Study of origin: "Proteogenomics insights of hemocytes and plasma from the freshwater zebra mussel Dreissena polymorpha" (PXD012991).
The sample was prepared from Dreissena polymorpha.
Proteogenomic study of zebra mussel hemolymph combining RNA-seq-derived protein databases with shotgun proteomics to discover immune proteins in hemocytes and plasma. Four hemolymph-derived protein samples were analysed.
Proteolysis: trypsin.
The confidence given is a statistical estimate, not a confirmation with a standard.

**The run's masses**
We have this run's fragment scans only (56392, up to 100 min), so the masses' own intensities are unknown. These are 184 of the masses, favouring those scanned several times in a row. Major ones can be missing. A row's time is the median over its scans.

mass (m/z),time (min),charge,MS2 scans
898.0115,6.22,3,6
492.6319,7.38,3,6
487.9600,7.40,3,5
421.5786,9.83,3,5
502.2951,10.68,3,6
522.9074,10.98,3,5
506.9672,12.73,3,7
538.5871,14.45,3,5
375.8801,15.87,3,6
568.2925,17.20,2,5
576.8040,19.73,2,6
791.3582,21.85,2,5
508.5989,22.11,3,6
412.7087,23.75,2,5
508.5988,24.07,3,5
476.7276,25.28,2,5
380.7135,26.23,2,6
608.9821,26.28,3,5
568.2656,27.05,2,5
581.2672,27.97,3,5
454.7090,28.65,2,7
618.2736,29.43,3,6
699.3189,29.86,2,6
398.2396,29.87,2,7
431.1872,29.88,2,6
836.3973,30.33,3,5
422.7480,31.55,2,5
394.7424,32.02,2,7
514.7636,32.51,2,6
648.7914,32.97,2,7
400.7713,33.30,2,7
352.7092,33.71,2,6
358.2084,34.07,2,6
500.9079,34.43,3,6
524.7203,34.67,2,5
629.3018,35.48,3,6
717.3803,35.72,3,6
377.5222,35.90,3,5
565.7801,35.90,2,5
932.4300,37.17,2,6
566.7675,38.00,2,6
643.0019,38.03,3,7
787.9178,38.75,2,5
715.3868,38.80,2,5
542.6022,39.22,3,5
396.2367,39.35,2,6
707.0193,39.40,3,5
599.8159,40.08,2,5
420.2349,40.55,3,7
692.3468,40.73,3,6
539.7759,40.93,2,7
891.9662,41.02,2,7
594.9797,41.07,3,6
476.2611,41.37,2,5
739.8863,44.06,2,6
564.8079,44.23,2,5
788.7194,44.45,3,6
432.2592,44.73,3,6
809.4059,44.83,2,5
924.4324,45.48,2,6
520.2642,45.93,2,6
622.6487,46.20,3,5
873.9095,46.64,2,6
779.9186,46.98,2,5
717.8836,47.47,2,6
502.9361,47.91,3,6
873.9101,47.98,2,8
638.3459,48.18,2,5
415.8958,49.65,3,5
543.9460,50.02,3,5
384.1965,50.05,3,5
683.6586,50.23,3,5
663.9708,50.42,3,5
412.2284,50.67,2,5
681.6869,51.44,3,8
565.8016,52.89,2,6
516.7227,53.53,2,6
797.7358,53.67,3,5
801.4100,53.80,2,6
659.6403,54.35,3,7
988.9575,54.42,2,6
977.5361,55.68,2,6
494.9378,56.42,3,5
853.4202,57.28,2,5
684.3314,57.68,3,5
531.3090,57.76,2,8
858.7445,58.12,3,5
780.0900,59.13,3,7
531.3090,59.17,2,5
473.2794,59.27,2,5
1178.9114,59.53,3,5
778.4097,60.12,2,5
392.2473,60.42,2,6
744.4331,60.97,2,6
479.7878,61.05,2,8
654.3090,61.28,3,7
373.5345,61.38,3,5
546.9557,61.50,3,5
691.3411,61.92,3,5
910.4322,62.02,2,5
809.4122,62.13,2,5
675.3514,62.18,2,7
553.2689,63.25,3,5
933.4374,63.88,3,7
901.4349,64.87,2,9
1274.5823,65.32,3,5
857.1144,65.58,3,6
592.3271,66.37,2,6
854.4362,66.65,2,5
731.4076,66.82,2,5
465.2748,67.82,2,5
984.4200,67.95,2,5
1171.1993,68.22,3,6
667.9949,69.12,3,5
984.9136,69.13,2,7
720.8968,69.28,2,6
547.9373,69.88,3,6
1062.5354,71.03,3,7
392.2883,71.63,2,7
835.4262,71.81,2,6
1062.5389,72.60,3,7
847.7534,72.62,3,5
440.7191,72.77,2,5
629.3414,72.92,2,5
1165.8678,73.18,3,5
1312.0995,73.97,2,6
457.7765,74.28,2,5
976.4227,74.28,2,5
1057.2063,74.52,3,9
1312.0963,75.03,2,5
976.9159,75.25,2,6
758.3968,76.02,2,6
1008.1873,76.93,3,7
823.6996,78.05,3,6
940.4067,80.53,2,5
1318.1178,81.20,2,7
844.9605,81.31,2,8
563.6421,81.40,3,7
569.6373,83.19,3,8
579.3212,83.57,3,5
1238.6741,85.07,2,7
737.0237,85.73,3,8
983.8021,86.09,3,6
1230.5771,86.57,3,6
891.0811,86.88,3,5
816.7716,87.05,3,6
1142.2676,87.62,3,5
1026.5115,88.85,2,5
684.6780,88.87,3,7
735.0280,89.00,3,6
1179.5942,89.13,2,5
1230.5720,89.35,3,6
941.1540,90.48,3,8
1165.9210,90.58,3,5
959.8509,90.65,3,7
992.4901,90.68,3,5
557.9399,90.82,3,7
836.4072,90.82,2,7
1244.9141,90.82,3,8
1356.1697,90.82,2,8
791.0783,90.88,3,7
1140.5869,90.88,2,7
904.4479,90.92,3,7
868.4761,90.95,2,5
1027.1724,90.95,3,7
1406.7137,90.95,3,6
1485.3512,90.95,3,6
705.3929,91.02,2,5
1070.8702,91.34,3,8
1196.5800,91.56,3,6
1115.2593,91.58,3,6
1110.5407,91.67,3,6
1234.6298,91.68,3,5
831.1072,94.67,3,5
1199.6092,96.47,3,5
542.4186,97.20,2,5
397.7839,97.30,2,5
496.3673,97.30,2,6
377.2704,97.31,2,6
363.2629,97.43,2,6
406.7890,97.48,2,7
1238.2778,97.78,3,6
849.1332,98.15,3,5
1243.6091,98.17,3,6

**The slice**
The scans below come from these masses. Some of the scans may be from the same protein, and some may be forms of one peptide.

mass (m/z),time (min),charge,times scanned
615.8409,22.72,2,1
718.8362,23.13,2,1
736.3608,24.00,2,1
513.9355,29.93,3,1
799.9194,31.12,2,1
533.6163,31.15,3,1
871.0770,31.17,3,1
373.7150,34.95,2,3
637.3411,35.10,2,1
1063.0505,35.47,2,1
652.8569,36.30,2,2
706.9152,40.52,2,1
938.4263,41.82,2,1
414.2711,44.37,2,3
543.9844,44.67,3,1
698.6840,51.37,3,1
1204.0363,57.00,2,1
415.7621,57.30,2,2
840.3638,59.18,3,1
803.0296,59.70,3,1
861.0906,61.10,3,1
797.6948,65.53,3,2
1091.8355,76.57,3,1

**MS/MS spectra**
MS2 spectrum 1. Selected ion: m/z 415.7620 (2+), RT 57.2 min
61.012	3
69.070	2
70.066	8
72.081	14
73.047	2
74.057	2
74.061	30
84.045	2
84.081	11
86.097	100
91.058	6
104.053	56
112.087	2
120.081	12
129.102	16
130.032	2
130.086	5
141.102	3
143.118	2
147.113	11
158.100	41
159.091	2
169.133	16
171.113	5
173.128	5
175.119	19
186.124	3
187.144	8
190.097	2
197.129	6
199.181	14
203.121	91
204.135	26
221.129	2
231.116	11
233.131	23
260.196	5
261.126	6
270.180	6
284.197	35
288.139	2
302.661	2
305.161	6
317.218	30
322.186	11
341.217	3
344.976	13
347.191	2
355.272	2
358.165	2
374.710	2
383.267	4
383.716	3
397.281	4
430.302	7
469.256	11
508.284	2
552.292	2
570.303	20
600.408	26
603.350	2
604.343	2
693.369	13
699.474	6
Interpretation: MVGLIIGK
Estimated probability: 99%
Could also be: none found
Source protein: K Homology domain-containing protein (DPMN_150610, A0A9D4FE32)
Ion assignments: y1 at 147.113, y2 at 204.135, y3 at 317.218, y4 at 430.302, y6 at 600.408, y7 at 699.474, b2 at 231.116, b3 at 288.139, y1-H2O at 129.102, y1-NH3 at 130.086, y2-H2O at 186.124, a2 at 203.121, GL-CO internal at 143.118, GL internal at 171.113, VGL internal at 270.180, GLI internal at 284.197, VGLI internal at 383.267, GLII internal at 397.281, Imm-V at 72.081, Imm-K-NH3 at 84.081, Imm-L/I at 86.097, Imm-M at 104.053

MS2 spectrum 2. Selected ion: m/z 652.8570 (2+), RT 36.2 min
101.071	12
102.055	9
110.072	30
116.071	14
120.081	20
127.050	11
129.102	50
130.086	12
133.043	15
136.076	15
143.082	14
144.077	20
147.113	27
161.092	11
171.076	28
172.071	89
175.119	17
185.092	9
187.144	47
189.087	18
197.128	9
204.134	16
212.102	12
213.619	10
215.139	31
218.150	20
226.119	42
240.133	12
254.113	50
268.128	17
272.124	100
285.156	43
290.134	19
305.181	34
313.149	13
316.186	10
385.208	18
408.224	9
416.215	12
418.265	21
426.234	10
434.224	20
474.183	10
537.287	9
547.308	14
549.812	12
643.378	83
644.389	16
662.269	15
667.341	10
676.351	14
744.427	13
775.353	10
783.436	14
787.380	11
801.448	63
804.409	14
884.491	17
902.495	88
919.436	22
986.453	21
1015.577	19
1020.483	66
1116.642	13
Interpretation: STTLTGTPQSIAK
Estimated probability: 99%
Could also be: none found
Source protein: K Homology domain-containing protein (DPMN_150610, A0A9D4FE32)
Ion assignments: y1 at 147.113, y2 at 218.150, y4 at 418.265, y6 at 643.378, y7 at 744.427, y8 at 801.448, y9 at 902.495, y10 at 1015.577, b2 at 189.087, b3 at 290.134, y1-H2O at 129.102, y1-NH3 at 130.086, y8-H2O at 783.436, y9-H2O at 884.491, y11-H2O²⁺ at 549.812, b2-H2O at 171.076, b3-H2O at 272.124, b4-H2O at 385.208, a2 at 161.092, PQS internal at 313.149, TTL internal at 316.186, PQSI internal at 426.234, Imm-Q at 101.071

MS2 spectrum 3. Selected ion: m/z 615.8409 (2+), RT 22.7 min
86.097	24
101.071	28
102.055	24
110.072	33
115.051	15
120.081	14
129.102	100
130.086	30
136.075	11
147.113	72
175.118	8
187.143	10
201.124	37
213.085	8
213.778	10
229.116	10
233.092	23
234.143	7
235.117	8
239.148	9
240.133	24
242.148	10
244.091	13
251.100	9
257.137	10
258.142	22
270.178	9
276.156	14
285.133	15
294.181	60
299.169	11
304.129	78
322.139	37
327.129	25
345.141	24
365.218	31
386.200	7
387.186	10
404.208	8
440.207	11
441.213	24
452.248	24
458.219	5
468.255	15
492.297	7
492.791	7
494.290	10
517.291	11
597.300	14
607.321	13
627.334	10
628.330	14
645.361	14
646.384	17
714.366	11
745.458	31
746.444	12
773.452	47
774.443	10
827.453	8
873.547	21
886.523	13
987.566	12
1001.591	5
Interpretation: GGETIKQLQEK
Estimated probability: 99%
Could also be: none found
Source protein: K Homology domain-containing protein (DPMN_150610, A0A9D4FE32)
Ion assignments: y1 at 147.113, y2 at 276.156, y3 at 404.208, y4 at 517.291, y5 at 645.361, y6 at 773.452, y7 at 886.523, y8 at 987.566, y8²⁺ at 494.290, b2 at 115.051, b3 at 244.091, b4 at 345.141, b5 at 458.219, b7 at 714.366, b8 at 827.453, y1-H2O at 129.102, y1-NH3 at 130.086, y2-H2O at 258.142, y3-H2O at 386.200, y3-NH3 at 387.186, y5-H2O at 627.334, y5-NH3 at 628.330, b4-H2O at 327.129, b5-H2O at 440.207, precursor-NH3²⁺ at 607.321, Imm-L/I at 86.097, Imm-Q at 101.071, Imm-E at 102.055

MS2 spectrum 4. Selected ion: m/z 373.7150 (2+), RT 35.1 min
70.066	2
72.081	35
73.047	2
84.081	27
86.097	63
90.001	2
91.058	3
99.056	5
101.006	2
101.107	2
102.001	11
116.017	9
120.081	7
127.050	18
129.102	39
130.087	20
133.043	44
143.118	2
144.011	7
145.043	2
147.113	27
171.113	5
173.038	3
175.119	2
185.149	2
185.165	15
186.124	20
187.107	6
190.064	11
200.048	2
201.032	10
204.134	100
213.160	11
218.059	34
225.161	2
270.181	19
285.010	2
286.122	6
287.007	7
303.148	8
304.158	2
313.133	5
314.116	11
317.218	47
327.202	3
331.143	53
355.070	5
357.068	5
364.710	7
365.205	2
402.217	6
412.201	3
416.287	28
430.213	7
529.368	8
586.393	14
Interpretation: C[Carbamidomethyl]GLVIGK
Estimated probability: 99%
Could also be: none found
Source protein: K Homology domain-containing protein (DPMN_150610, A0A9D4FE32)
Ion assignments: y1 at 147.113, y2 at 204.134, y3 at 317.218, y4 at 416.287, y5 at 529.368, y6 at 586.393, b2 at 218.059, b3 at 331.143, b4 at 430.213, y1-H2O at 129.102, y1-NH3 at 130.087, y2-H2O at 186.124, y2-NH3 at 187.107, b2-H2O at 200.048, b3-H2O at 313.133, b4-H2O at 412.201, a1 at 133.043, a2 at 190.064, a3 at 303.148, a4 at 402.217, precursor-H2O²⁺ at 364.710, precursor-NH3²⁺ at 365.205, GL-CO internal at 143.118, GL internal at 171.113, LV-CO internal at 185.165, LV internal at 213.160, GLV internal at 270.181, Imm-V at 72.081, Imm-K-NH3 at 84.081, Imm-L/I at 86.097, Imm-K at 101.107

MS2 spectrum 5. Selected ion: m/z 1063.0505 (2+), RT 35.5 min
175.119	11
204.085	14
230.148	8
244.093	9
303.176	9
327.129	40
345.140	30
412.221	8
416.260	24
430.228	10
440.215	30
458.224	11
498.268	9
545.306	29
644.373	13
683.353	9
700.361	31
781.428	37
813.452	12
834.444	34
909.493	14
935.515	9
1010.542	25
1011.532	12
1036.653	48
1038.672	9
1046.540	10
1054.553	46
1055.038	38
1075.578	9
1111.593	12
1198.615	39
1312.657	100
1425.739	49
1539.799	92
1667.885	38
Interpretation: GGETIKNINSTTGAHVELQR
Estimated probability: 99%
Could also be: none found
Source protein: K Homology domain-containing protein (DPMN_150610, A0A9D4FE32)
Ion assignments: y1 at 175.119, y2 at 303.176, y3 at 416.260, y4 at 545.306, y5 at 644.373, y6 at 781.428, y8 at 909.493, y9 at 1010.542, y10 at 1111.593, y11 at 1198.615, y12 at 1312.657, y13 at 1425.739, y14 at 1539.799, y15 at 1667.885, y15²⁺ at 834.444, b3 at 244.093, b4 at 345.140, b5 at 458.224, b7 at 700.361, b8 at 813.452, b4-H2O at 327.129, b5-H2O at 440.215, a5 at 430.228, precursor-NH3²⁺ at 1054.553

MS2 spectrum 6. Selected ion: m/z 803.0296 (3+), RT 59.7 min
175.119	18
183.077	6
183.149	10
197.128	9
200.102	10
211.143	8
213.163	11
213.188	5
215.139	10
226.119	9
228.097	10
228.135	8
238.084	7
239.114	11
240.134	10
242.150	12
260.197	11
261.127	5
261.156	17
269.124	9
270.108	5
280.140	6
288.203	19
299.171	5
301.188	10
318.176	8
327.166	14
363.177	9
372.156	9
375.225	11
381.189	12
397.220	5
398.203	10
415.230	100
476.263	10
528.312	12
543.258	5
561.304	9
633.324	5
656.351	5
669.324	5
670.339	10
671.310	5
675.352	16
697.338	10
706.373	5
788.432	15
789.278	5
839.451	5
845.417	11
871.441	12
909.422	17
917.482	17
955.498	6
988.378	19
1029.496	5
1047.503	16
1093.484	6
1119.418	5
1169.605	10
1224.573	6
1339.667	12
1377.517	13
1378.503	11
Interpretation: AQGSDHGYGDMSGNLEIM[Oxidation]IPGNK
Estimated probability: 99%
Could also be: none found
Source protein: K Homology domain-containing protein (DPMN_150610, A0A9D4FE32)
Ion assignments: y2 at 261.156, y3 at 318.176, y4 at 415.230, y5 at 528.312, y6 at 675.352, y7 at 788.432, y8 at 917.482, b2 at 200.102, b10 at 988.378, b11 at 1119.418, b14 at 1377.517, y4-H2O at 397.220, y4-NH3 at 398.203, b2-NH3 at 183.077, b3-H2O at 239.114, PGN internal at 269.124

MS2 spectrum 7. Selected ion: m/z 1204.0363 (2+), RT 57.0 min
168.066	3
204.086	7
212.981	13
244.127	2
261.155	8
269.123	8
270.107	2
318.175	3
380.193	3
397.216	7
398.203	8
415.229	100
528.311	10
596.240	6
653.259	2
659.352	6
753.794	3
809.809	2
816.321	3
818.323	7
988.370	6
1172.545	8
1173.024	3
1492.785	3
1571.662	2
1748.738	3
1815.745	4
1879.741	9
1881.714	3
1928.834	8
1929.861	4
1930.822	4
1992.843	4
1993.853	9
Same neutral mass as scan 6, in a different charge state, but 3 min earlier. A modification may sit on another residue here, which would move the fragments between the two sites. The peaks in common include scan 6's b10, y2, y3, y4 and y5.
Interpretation: AQGSDHGYGDM[Oxidation]SGNLEIMIPGNK
Estimated probability: 99%
Could also be: none found
Source protein: K Homology domain-containing protein (DPMN_150610, A0A9D4FE32)
Ion assignments: y2 at 261.155, y3 at 318.175, y4 at 415.229, y5 at 528.311, y6 at 659.352, b6 at 596.240, b7 at 653.259, b8 at 816.321, b10 at 988.370, b15²⁺ at 753.794, b16²⁺ at 818.323, b18 at 1879.741, b19 at 1992.843, y2-NH3 at 244.127, y4-H2O at 397.216, y4-NH3 at 398.203, b16-NH3²⁺ at 809.809, b18-CH4SO at 1815.745, b19-CH4SO at 1928.834, PGN internal at 269.123

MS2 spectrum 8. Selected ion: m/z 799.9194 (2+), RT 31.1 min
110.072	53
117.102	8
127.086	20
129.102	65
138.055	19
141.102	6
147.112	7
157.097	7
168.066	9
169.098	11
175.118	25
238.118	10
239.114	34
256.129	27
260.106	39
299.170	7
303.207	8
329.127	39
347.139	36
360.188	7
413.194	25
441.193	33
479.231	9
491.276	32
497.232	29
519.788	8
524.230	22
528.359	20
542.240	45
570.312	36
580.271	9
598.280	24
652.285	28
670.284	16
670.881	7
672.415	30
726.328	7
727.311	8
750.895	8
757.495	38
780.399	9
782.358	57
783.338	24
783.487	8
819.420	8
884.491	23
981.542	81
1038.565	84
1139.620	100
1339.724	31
Interpretation: VC[Carbamidomethyl]SITGPPDKVQAAR
Estimated probability: 99%
Could also be: none found
Source protein: K Homology domain-containing protein (DPMN_150610, A0A9D4FE32)
Ion assignments: y1 at 175.118, y6 at 672.415, y8 at 884.491, y9 at 981.542, y9²⁺ at 491.276, y10 at 1038.565, y10²⁺ at 519.788, y11 at 1139.620, y11²⁺ at 570.312, y13 at 1339.724, b2 at 260.106, b3 at 347.139, b3-H2O at 329.127, TGP-H2O internal at 238.118, TGP internal at 256.129, VQA internal at 299.170

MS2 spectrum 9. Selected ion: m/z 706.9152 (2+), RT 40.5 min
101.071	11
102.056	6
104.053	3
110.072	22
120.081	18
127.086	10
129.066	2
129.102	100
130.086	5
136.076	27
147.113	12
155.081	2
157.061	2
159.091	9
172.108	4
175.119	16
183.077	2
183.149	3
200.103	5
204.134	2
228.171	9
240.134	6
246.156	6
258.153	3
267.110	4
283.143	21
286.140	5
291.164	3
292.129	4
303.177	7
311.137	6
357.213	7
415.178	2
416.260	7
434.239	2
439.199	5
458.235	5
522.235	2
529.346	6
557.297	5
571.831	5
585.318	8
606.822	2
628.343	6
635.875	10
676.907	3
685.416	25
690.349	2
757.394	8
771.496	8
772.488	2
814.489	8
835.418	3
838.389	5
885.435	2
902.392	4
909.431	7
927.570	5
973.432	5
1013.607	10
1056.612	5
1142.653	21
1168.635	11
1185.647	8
Interpretation: VKEEINK[Carbamyl]IIQR
Estimated probability: 85%
Could also be: none found
Source protein: K Homology domain-containing protein (DPMN_150610, A0A9D4FE32)
Ion assignments: y1 at 175.119, y2 at 303.177, y3 at 416.260, y4 at 529.346, y6 at 814.489, y7 at 927.570, y8 at 1056.612, y9 at 1185.647, b2 at 228.171, b3 at 357.213, y9-NH3 at 1168.635, b5-H2O²⁺ at 291.164, Imm-Q at 101.071, Imm-E at 102.056

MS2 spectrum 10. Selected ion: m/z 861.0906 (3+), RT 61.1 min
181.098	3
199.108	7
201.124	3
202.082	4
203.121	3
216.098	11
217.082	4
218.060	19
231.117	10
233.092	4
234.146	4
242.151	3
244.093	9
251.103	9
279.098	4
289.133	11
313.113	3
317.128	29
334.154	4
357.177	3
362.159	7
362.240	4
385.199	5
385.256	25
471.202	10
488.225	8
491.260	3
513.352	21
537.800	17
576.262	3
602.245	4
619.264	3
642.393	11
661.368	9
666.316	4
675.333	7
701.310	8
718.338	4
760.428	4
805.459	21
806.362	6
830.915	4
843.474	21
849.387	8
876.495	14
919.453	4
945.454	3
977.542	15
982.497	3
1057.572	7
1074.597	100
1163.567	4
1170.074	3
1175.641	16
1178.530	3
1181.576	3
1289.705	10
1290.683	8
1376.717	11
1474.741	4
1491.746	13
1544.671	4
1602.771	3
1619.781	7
Interpretation: C[Carbamidomethyl]GVK[Carbamyl]MVMIQDSNTPTAYEKPLR
Estimated probability: 90%
Could also be: none found
Source protein: K Homology domain-containing protein (DPMN_150610, A0A9D4FE32)
Ion assignments: y3 at 385.256, y4 at 513.352, y5 at 642.393, y6 at 805.459, y7 at 876.495, y8 at 977.542, y9 at 1074.597, y9²⁺ at 537.800, y10 at 1175.641, y12 at 1376.717, y13 at 1491.746, b2 at 218.060, b3 at 317.128, b4 at 488.225, b5 at 619.264, b6 at 718.338, y9-NH3 at 1057.572, y14-NH3 at 1602.771, b4-NH3 at 471.202, b5-NH3 at 602.245, b6-NH3 at 701.310, a3 at 289.133, TP-H2O internal at 181.098, TP internal at 199.108, SN internal at 202.082, MV-CO internal at 203.121, NT internal at 216.098, MV internal at 231.117, IQ internal at 242.151, QD internal at 244.093, IQD internal at 357.177, MVM internal at 362.159

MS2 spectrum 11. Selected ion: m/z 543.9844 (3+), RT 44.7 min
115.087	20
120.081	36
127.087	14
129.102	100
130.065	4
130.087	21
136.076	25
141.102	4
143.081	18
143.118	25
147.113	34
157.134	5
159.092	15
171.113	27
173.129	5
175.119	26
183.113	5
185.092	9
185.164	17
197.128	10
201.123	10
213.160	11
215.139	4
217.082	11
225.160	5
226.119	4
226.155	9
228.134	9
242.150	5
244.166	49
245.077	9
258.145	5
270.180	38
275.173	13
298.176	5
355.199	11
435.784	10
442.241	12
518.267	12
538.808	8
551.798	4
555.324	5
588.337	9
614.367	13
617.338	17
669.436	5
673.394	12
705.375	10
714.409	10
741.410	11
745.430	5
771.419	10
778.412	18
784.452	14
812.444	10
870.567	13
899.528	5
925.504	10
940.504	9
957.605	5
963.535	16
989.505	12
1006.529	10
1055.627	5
Interpretation: no peptide assigned

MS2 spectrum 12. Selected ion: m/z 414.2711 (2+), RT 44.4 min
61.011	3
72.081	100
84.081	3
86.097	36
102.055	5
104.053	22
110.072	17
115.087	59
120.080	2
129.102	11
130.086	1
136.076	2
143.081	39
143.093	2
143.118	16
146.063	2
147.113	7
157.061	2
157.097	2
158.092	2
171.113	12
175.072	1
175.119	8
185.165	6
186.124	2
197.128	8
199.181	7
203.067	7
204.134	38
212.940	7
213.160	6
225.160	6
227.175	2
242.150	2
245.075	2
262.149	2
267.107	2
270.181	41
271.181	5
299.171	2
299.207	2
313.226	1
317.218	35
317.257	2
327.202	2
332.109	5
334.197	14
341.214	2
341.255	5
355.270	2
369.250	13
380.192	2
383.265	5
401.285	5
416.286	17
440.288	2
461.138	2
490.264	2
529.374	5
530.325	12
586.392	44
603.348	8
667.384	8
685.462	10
Interpretation: AAVGIVIGK
Estimated probability: 99%
Could also be: none found
Source protein: K Homology domain-containing protein (DPMN_150610, A0A9D4FE32)
Ion assignments: y1 at 147.113, y2 at 204.134, y3 at 317.218, y4 at 416.286, y5 at 529.374, y6 at 586.392, y7 at 685.462, b2 at 143.081, b3 at 242.150, b4 at 299.171, y1-H2O at 129.102, y1-NH3 at 130.086, y2-H2O at 186.124, y3-H2O at 299.207, a2 at 115.087, AV-CO internal at 143.118, VG internal at 157.097, AV internal at 171.113, IV-CO internal at 185.165, IV internal at 213.160, VGI internal at 270.181, VGIV internal at 369.250, GIVI internal at 383.265, Imm-V at 72.081, Imm-K-NH3 at 84.081, Imm-L/I at 86.097

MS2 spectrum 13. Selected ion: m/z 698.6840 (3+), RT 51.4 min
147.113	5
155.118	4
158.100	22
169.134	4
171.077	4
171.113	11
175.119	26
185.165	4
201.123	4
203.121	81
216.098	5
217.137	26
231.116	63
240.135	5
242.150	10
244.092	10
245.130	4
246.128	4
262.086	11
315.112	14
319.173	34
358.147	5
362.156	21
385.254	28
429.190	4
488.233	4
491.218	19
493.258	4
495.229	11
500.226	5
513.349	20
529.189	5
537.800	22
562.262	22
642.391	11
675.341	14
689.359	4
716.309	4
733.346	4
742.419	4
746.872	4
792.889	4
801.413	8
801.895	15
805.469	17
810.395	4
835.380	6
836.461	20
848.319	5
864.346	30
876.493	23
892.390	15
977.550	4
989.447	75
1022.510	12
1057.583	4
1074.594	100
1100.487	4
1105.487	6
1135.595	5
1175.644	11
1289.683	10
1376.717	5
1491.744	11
Relative to scan 10, this peptide measures about 487.22 Da lighter. The peaks in common include that scan's y5, y7, y8, y9, y9²⁺, y10, y12 and y13. Moved by the same mass: that scan's b6 to 231.116 (b2 here).
Interpretation: MVMIQDSNTPTAYEKPLR
Estimated probability: 99%
Could also be: none found
Source protein: K Homology domain-containing protein (DPMN_150610, A0A9D4FE32)
Ion assignments: y1 at 175.119, y3 at 385.254, y4 at 513.349, y5 at 642.391, y7 at 876.493, y8 at 977.550, y9 at 1074.594, y9²⁺ at 537.800, y10 at 1175.644, y11 at 1289.683, y12 at 1376.717, y13 at 1491.744, b2 at 231.116, b3 at 362.156, y14-NH3²⁺ at 801.895, a2 at 203.121, NT internal at 216.098, MI-CO internal at 217.137, IQ internal at 242.150, QD internal at 244.092, MI internal at 245.130

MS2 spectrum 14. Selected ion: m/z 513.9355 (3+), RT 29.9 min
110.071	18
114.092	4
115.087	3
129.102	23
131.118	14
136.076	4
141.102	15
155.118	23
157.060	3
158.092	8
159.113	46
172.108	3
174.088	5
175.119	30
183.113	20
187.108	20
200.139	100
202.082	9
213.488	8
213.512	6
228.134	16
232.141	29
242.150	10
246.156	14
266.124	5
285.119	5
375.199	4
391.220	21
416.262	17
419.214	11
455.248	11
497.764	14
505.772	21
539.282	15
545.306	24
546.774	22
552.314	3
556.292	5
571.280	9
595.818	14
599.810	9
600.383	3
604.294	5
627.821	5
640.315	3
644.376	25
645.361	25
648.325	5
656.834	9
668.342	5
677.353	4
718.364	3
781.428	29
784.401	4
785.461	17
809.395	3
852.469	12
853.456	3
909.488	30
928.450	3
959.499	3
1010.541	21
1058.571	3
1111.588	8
Relative to scan 5, the neutral mass is about 585.30 Da lighter. The peaks in common include that scan's y1, y3, y4, y5, y6, y8, y9 and y10.
Interpretation: NINSTTGAHVELQR
Estimated probability: 99%
Could also be: none found
Source protein: K Homology domain-containing protein (DPMN_150610, A0A9D4FE32)
Ion assignments: y1 at 175.119, y3 at 416.262, y4 at 545.306, y5 at 644.376, y6 at 781.428, y6²⁺ at 391.220, y7 at 852.469, y8 at 909.488, y8²⁺ at 455.248, y9 at 1010.541, y9²⁺ at 505.772, y10 at 1111.588, y10²⁺ at 556.292, y11²⁺ at 599.810, y12²⁺ at 656.834, b2 at 228.134, y1-NH3 at 158.092, y12-NH3²⁺ at 648.325, a2 at 200.139, NS-CO internal at 174.088, NS internal at 202.082, LQ internal at 242.150, GAH internal at 266.124, Imm-H at 110.071

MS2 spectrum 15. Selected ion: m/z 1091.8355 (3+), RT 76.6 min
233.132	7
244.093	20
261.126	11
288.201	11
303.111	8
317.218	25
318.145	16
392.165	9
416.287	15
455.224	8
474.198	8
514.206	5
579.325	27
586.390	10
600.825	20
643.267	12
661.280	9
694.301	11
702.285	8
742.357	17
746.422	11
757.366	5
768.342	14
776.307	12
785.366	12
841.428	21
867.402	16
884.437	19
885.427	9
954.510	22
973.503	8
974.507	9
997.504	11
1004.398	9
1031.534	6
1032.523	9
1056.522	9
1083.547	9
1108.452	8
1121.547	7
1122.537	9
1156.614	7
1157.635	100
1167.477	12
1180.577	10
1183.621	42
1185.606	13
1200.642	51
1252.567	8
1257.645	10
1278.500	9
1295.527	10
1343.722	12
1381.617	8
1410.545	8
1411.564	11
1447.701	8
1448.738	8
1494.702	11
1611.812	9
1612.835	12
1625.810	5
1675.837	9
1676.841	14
Interpretation: GMGGPGGFDGGNYQDQTTFSVPADK[Carbamyl]C[Carbamidomethyl]GLVIGK
Estimated probability: 40%
Could also be: none found
Source protein: K Homology domain-containing protein (DPMN_150610, A0A9D4FE32), if the peptide is right
Ion assignments: y3 at 317.218, y4 at 416.287, y6 at 586.390, y7 at 746.422, y11 at 1200.642, y11²⁺ at 600.825, b4 at 303.111, b7 at 514.206, b8 at 661.280, b9 at 776.307, b12 at 1004.398, b14 at 1295.527, b15 at 1410.545, y11-NH3 at 1183.621, b8-H2O at 643.267, b14-NH3 at 1278.500, PADK[Carbamyl] internal at 455.224, PGGFD internal at 474.198

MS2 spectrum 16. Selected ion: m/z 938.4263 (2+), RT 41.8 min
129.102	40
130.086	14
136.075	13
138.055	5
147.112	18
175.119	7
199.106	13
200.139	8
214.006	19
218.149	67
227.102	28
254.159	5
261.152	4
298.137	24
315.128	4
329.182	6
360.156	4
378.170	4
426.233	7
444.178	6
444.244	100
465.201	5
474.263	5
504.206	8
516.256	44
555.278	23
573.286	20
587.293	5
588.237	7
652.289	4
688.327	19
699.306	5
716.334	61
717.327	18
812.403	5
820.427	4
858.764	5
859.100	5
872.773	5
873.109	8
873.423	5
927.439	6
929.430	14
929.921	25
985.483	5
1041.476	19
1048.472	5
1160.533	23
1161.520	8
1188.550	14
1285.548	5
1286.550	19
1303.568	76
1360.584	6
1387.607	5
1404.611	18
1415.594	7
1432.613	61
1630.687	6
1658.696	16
Interpretation: RPFDAEPNNFDEPEAK
Estimated probability: 99%
Could also be: none found
Source protein: K Homology domain-containing protein (DPMN_150610, A0A9D4FE32)
Ion assignments: y1 at 147.112, y2 at 218.149, y4 at 444.244, y5 at 573.286, y10 at 1160.533, b2 at 254.159, b4 at 516.256, b5 at 587.293, b6 at 716.334, b8 at 927.439, b9 at 1041.476, b10 at 1188.550, b11 at 1303.568, b11²⁺ at 652.289, b12 at 1432.613, b14 at 1658.696, y1-H2O at 129.102, y1-NH3 at 130.086, y2-H2O at 200.139, y3-H2O at 329.182, y4-H2O at 426.233, y5-H2O at 555.278, b6-NH3 at 699.306, b11-H2O at 1285.548, b11-NH3 at 1286.550, b12-NH3 at 1415.594, a12 at 1404.611, precursor-H2O²⁺ at 929.430, precursor-NH3²⁺ at 929.921, EP-CO internal at 199.106, EP internal at 227.102, AEP internal at 298.137, PFD internal at 360.156, PNNFD internal at 588.237

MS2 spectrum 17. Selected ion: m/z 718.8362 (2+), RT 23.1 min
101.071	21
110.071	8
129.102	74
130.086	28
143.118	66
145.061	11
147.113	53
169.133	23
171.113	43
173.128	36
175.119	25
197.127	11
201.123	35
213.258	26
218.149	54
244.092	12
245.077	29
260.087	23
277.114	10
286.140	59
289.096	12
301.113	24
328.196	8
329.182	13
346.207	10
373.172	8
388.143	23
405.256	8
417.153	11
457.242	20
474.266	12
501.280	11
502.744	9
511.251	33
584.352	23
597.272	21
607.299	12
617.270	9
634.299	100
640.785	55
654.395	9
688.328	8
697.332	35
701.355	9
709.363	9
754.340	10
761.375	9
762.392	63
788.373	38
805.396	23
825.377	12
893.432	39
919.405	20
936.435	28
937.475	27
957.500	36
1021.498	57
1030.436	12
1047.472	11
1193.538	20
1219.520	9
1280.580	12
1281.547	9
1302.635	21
Interpretation: none found

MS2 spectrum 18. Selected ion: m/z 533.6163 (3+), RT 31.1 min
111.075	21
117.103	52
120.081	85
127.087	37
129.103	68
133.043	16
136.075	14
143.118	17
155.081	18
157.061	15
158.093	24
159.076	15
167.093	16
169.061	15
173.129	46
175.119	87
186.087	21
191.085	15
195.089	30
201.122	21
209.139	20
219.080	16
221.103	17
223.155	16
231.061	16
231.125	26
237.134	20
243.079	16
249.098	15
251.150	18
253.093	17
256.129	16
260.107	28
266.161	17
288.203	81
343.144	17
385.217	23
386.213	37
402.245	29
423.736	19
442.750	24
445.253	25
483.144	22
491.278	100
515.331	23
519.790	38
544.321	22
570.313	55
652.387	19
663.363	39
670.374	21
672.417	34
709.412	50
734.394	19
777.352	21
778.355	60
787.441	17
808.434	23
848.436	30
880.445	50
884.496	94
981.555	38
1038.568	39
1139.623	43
Same neutral mass as scan 8, at another charge and at about the same time. Recurring here: that scan's y6, y8, y9, y9²⁺, y10, y10²⁺, y11 and y11²⁺.
Interpretation: VC[Carbamidomethyl]SITGPPDKVQAAR
Estimated probability: 99%
Could also be: none found
Source protein: K Homology domain-containing protein (DPMN_150610, A0A9D4FE32)
Ion assignments: y1 at 175.119, y4 at 445.253, y5 at 544.321, y6 at 672.417, y7 at 787.441, y8 at 884.496, y8²⁺ at 442.750, y9 at 981.555, y9²⁺ at 491.278, y10 at 1038.568, y10²⁺ at 519.790, y11 at 1139.623, y11²⁺ at 570.313, y13²⁺ at 670.374, b2 at 260.107, y1-NH3 at 158.093, y7-H2O²⁺ at 385.217, TGP internal at 256.129, Imm-C(cam) at 133.043

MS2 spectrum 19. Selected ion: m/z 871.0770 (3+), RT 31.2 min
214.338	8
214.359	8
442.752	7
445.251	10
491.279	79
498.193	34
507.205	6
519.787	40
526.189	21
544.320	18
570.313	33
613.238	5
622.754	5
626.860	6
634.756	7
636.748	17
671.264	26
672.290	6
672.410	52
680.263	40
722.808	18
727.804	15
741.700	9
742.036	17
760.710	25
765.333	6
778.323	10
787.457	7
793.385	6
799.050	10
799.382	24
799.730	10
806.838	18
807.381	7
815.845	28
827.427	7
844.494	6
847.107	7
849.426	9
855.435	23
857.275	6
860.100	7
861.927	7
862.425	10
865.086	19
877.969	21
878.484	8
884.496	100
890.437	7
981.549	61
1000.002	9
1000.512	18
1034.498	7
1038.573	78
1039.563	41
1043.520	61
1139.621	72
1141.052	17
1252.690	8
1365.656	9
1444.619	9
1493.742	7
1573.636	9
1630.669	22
Relative to scan 18, the neutral mass is about 1012.38 Da heavier. Shared peaks include that scan's y8, y8²⁺, y9, y9²⁺, y10, y10²⁺, y11 and y11²⁺.
Interpretation: TDDGHSEDRVC[Carbamidomethyl]SITGPPDKVQAAR
Estimated probability: 99%
Could also be: none found
Source protein: K Homology domain-containing protein (DPMN_150610, A0A9D4FE32)
Ion assignments: y4 at 445.251, y5 at 544.320, y6 at 672.410, y7 at 787.457, y8 at 884.496, y8²⁺ at 442.752, y9 at 981.549, y9²⁺ at 491.279, y10 at 1038.573, y10²⁺ at 519.787, y11 at 1139.621, y11²⁺ at 570.313, y12 at 1252.690, y12²⁺ at 626.860, y16²⁺ at 877.969, y18²⁺ at 1000.002, y19²⁺ at 1043.520, y21³⁺ at 760.710, y22³⁺ at 799.050, b5 at 526.189, b8 at 857.275, b9²⁺ at 507.205, b11²⁺ at 636.748, b12²⁺ at 680.263, b14 at 1573.636, b15 at 1630.669, b15²⁺ at 815.845, y19-H2O²⁺ at 1034.498, b9-H2O²⁺ at 498.193, b12-H2O²⁺ at 671.264, b13-H2O²⁺ at 727.804, b14-H2O²⁺ at 778.323, b15-H2O²⁺ at 806.838, precursor-H2O³⁺ at 865.086, y22³⁺ iso1 at 799.382, y18²⁺ iso1 at 1000.512

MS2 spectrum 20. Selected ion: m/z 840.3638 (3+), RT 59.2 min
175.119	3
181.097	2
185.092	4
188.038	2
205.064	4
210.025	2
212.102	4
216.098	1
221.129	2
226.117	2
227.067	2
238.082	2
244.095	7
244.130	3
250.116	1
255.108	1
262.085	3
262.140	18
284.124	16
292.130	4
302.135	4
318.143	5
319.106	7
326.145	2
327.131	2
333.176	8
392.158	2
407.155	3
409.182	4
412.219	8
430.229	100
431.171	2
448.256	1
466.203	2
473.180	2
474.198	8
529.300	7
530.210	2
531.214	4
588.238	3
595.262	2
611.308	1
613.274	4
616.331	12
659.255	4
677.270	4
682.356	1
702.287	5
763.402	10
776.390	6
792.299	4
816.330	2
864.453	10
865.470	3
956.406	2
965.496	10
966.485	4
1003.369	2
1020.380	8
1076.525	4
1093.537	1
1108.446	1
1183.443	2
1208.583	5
Interpretation: GM[Oxidation]GGPGGFDGGNYQDQTTFSVPADK
Estimated probability: 99%
Could also be: none found
Source protein: K Homology domain-containing protein (DPMN_150610, A0A9D4FE32)
Ion assignments: y2 at 262.140, y3 at 333.176, y4 at 430.229, y5 at 529.300, y6 at 616.331, y7 at 763.402, y8 at 864.453, y9 at 965.496, y10 at 1093.537, y11 at 1208.583, b2 at 205.064, b3 at 262.085, b4 at 319.106, b6 at 473.180, b7 at 530.210, b8 at 677.270, b9 at 792.299, b12 at 1020.380, b13 at 1183.443, y2-H2O at 244.130, y4-H2O at 412.219, y10-NH3 at 1076.525, b4-CH4SO at 255.108, b6-CH4SO at 409.182, b7-CH4SO at 466.203, b8-CH4SO at 613.274, b8-H2O at 659.255, b12-NH3 at 1003.369, GGP internal at 212.102, QD-CO internal at 216.098, QD internal at 244.095, PAD internal at 284.124, YQ internal at 292.130, GGNY internal at 392.158, YQD internal at 407.155, PGGFD internal at 474.198

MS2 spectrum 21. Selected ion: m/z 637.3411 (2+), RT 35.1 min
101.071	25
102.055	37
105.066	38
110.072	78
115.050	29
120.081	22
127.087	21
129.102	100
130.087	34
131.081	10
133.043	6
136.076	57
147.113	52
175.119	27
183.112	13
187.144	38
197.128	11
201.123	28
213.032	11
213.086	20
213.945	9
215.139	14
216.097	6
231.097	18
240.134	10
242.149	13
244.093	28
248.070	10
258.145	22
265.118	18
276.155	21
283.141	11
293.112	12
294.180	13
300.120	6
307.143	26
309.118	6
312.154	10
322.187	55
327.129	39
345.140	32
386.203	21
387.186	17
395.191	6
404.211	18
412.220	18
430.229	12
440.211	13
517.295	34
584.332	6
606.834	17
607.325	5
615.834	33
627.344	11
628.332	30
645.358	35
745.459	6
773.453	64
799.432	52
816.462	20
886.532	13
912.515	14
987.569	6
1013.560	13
Relative to scan 3, this peptide measures about 43.00 Da heavier. Recurring here: that scan's b2, b3, b4, y1, y2, y3, y4 and y5. Shifted by that mass: scan 3's y6 to 816.462.
Interpretation: GGETIK[Carbamyl]QLQEK
Estimated probability: 90%
Could also be: none found
Source protein: K Homology domain-containing protein (DPMN_150610, A0A9D4FE32)
Ion assignments: y1 at 147.113, y2 at 276.155, y3 at 404.211, y4 at 517.295, y5 at 645.358, y6 at 816.462, b2 at 115.050, b3 at 244.093, b4 at 345.140, y1-H2O at 129.102, y1-NH3 at 130.087, y2-H2O at 258.145, y3-H2O at 386.203, y3-NH3 at 387.186, y5-H2O at 627.344, y6-NH3 at 799.432, y7-NH3 at 912.515, y8-NH3 at 1013.560, b4-H2O at 327.129, b5-H2O at 440.211, a3 at 216.097, precursor-H2O²⁺ at 628.332, Imm-Q at 101.071, Imm-E at 102.055

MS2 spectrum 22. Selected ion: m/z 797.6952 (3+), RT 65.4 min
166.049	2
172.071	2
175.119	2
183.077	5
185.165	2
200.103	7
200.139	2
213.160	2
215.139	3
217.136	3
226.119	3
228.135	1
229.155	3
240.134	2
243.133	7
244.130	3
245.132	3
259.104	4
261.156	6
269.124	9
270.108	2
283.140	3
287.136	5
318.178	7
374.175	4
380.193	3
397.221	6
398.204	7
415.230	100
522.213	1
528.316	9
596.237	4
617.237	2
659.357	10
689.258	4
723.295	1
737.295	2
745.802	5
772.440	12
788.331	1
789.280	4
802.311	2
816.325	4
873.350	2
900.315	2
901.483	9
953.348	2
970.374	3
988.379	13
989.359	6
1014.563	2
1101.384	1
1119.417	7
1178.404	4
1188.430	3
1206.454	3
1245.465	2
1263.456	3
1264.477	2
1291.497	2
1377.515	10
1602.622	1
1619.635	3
Compared with scan 7, the neutral mass is about 15.99 Da lighter. Recurring here: that scan's b6, b8, b10, y2, y3, y4, y5 and y6. Moved by the same mass, divided by the ion's charge: that scan's b15²⁺ to 745.802.
Interpretation: AQGSDHGYGDMSGNLEIMIPGNK
Estimated probability: 95%
Could also be: none found
Source protein: K Homology domain-containing protein (DPMN_150610, A0A9D4FE32)
Ion assignments: y2 at 261.156, y3 at 318.178, y4 at 415.230, y5 at 528.316, y6 at 659.357, y7 at 772.440, y8 at 901.483, y9 at 1014.563, b2 at 200.103, b6 at 596.237, b8 at 816.325, b9 at 873.350, b10 at 988.379, b11 at 1119.417, b12 at 1206.454, b13 at 1263.456, b14 at 1377.515, b14²⁺ at 689.258, b15²⁺ at 745.802, b16 at 1619.635, y2-NH3 at 244.130, y4-H2O at 397.221, y4-NH3 at 398.204, b2-NH3 at 183.077, b10-H2O at 970.374, b12-H2O at 1188.430, b13-H2O at 1245.465, b15-NH3²⁺ at 737.295, b16-NH3 at 1602.622, a8 at 788.331, GN internal at 172.071, NL-CO internal at 200.139, LE-CO internal at 215.139, IM-CO internal at 217.136, NL internal at 228.135, LE internal at 243.133, IM internal at 245.132, SGN internal at 259.104, PGN internal at 269.124, EIM internal at 374.175

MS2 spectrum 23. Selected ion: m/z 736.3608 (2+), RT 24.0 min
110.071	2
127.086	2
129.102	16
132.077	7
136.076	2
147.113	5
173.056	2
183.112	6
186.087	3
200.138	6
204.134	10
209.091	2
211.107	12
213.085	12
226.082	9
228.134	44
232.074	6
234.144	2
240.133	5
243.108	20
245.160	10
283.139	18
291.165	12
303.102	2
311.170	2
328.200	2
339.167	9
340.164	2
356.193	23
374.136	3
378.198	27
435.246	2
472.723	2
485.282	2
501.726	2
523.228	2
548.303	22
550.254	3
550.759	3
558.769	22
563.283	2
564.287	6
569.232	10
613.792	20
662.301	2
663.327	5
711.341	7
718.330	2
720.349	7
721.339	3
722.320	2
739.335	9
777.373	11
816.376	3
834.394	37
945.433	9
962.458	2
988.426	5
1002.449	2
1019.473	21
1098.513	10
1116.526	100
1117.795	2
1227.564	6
Interpretation: INQPGQGGGDGISSGK
Estimated probability: 99%
Could also be: none found
Source protein: K Homology domain-containing protein (DPMN_150610, A0A9D4FE32)
Ion assignments: y1 at 147.113, y2 at 204.134, y3 at 291.165, y4 at 378.198, y6 at 548.303, y7 at 663.327, y8 at 720.349, y9 at 777.373, y10 at 834.394, y11 at 962.458, y12 at 1019.473, y13 at 1116.526, y13²⁺ at 558.769, b2 at 228.134, b3 at 356.193, y1-H2O at 129.102, y10-H2O at 816.376, y11-NH3 at 945.433, y11-H2O²⁺ at 472.723, y12-NH3 at 1002.449, y12-NH3²⁺ at 501.726, y13-H2O at 1098.513, y13-NH3²⁺ at 550.254, y14-NH3 at 1227.564, y14-H2O²⁺ at 613.792, b2-NH3 at 211.107, b3-NH3 at 339.167, a2 at 200.138, a3 at 328.200, GD internal at 173.056, GQ internal at 186.087, NQ internal at 243.108, QPG internal at 283.139, y13-NH3²⁺ iso1 at 550.759

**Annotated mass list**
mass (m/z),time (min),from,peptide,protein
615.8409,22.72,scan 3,GGETIKQLQEK,K Homology domain-containing protein (A0A9D4FE32)
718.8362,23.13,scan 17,unassigned,-
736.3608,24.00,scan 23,INQPGQGGGDGISSGK,K Homology domain-containing protein (A0A9D4FE32)
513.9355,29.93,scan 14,NINSTTGAHVELQR,K Homology domain-containing protein (A0A9D4FE32)
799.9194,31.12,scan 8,VC[Carbamidomethyl]SITGPPDKVQAAR,K Homology domain-containing protein (A0A9D4FE32)
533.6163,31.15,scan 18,VC[Carbamidomethyl]SITGPPDKVQAAR,K Homology domain-containing protein (A0A9D4FE32)
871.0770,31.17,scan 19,TDDGHSEDRVC[Carbamidomethyl]SITGPPDKVQAAR,K Homology domain-containing protein (A0A9D4FE32)
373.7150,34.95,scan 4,C[Carbamidomethyl]GLVIGK,K Homology domain-containing protein (A0A9D4FE32)
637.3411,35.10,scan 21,GGETIK[Carbamyl]QLQEK,K Homology domain-containing protein (A0A9D4FE32)
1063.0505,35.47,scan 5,GGETIKNINSTTGAHVELQR,K Homology domain-containing protein (A0A9D4FE32)
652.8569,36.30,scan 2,STTLTGTPQSIAK,K Homology domain-containing protein (A0A9D4FE32)
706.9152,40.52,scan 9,VKEEINK[Carbamyl]IIQR,K Homology domain-containing protein (A0A9D4FE32)
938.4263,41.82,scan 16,RPFDAEPNNFDEPEAK,K Homology domain-containing protein (A0A9D4FE32)
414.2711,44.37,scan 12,AAVGIVIGK,K Homology domain-containing protein (A0A9D4FE32)
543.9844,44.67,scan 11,unassigned,-
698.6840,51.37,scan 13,MVMIQDSNTPTAYEKPLR,K Homology domain-containing protein (A0A9D4FE32)
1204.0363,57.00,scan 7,AQGSDHGYGDM[Oxidation]SGNLEIMIPGNK,K Homology domain-containing protein (A0A9D4FE32)
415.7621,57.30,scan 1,MVGLIIGK,K Homology domain-containing protein (A0A9D4FE32)
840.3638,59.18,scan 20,GM[Oxidation]GGPGGFDGGNYQDQTTFSVPADK,K Homology domain-containing protein (A0A9D4FE32)
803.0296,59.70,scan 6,AQGSDHGYGDMSGNLEIM[Oxidation]IPGNK,K Homology domain-containing protein (A0A9D4FE32)
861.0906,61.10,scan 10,C[Carbamidomethyl]GVK[Carbamyl]MVMIQDSNTPTAYEKPLR,K Homology domain-containing protein (A0A9D4FE32)
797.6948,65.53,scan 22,AQGSDHGYGDMSGNLEIMIPGNK,K Homology domain-containing protein (A0A9D4FE32)
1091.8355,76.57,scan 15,GMGGPGGFDGGNYQDQTTFSVPADK[Carbamyl]C[Carbamidomethyl]GLVIGK (only a guess),"K Homology domain-containing protein (A0A9D4FE32), if the peptide is right"

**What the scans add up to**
- Scans 1, 2, 3, 4, 5, 6, 7, 8, 9, 10, 12, 13, 14, 16, 18, 19, 20, 21, 22 and 23: 16 peptides of K Homology domain-containing protein (DPMN_150610, A0A9D4FE32). These scans cover residues 21-52, 123-130, 159-205, 213-245, 302-310, 330-353 and 400-451 of its 669 residues. Scan 15 may belong here too.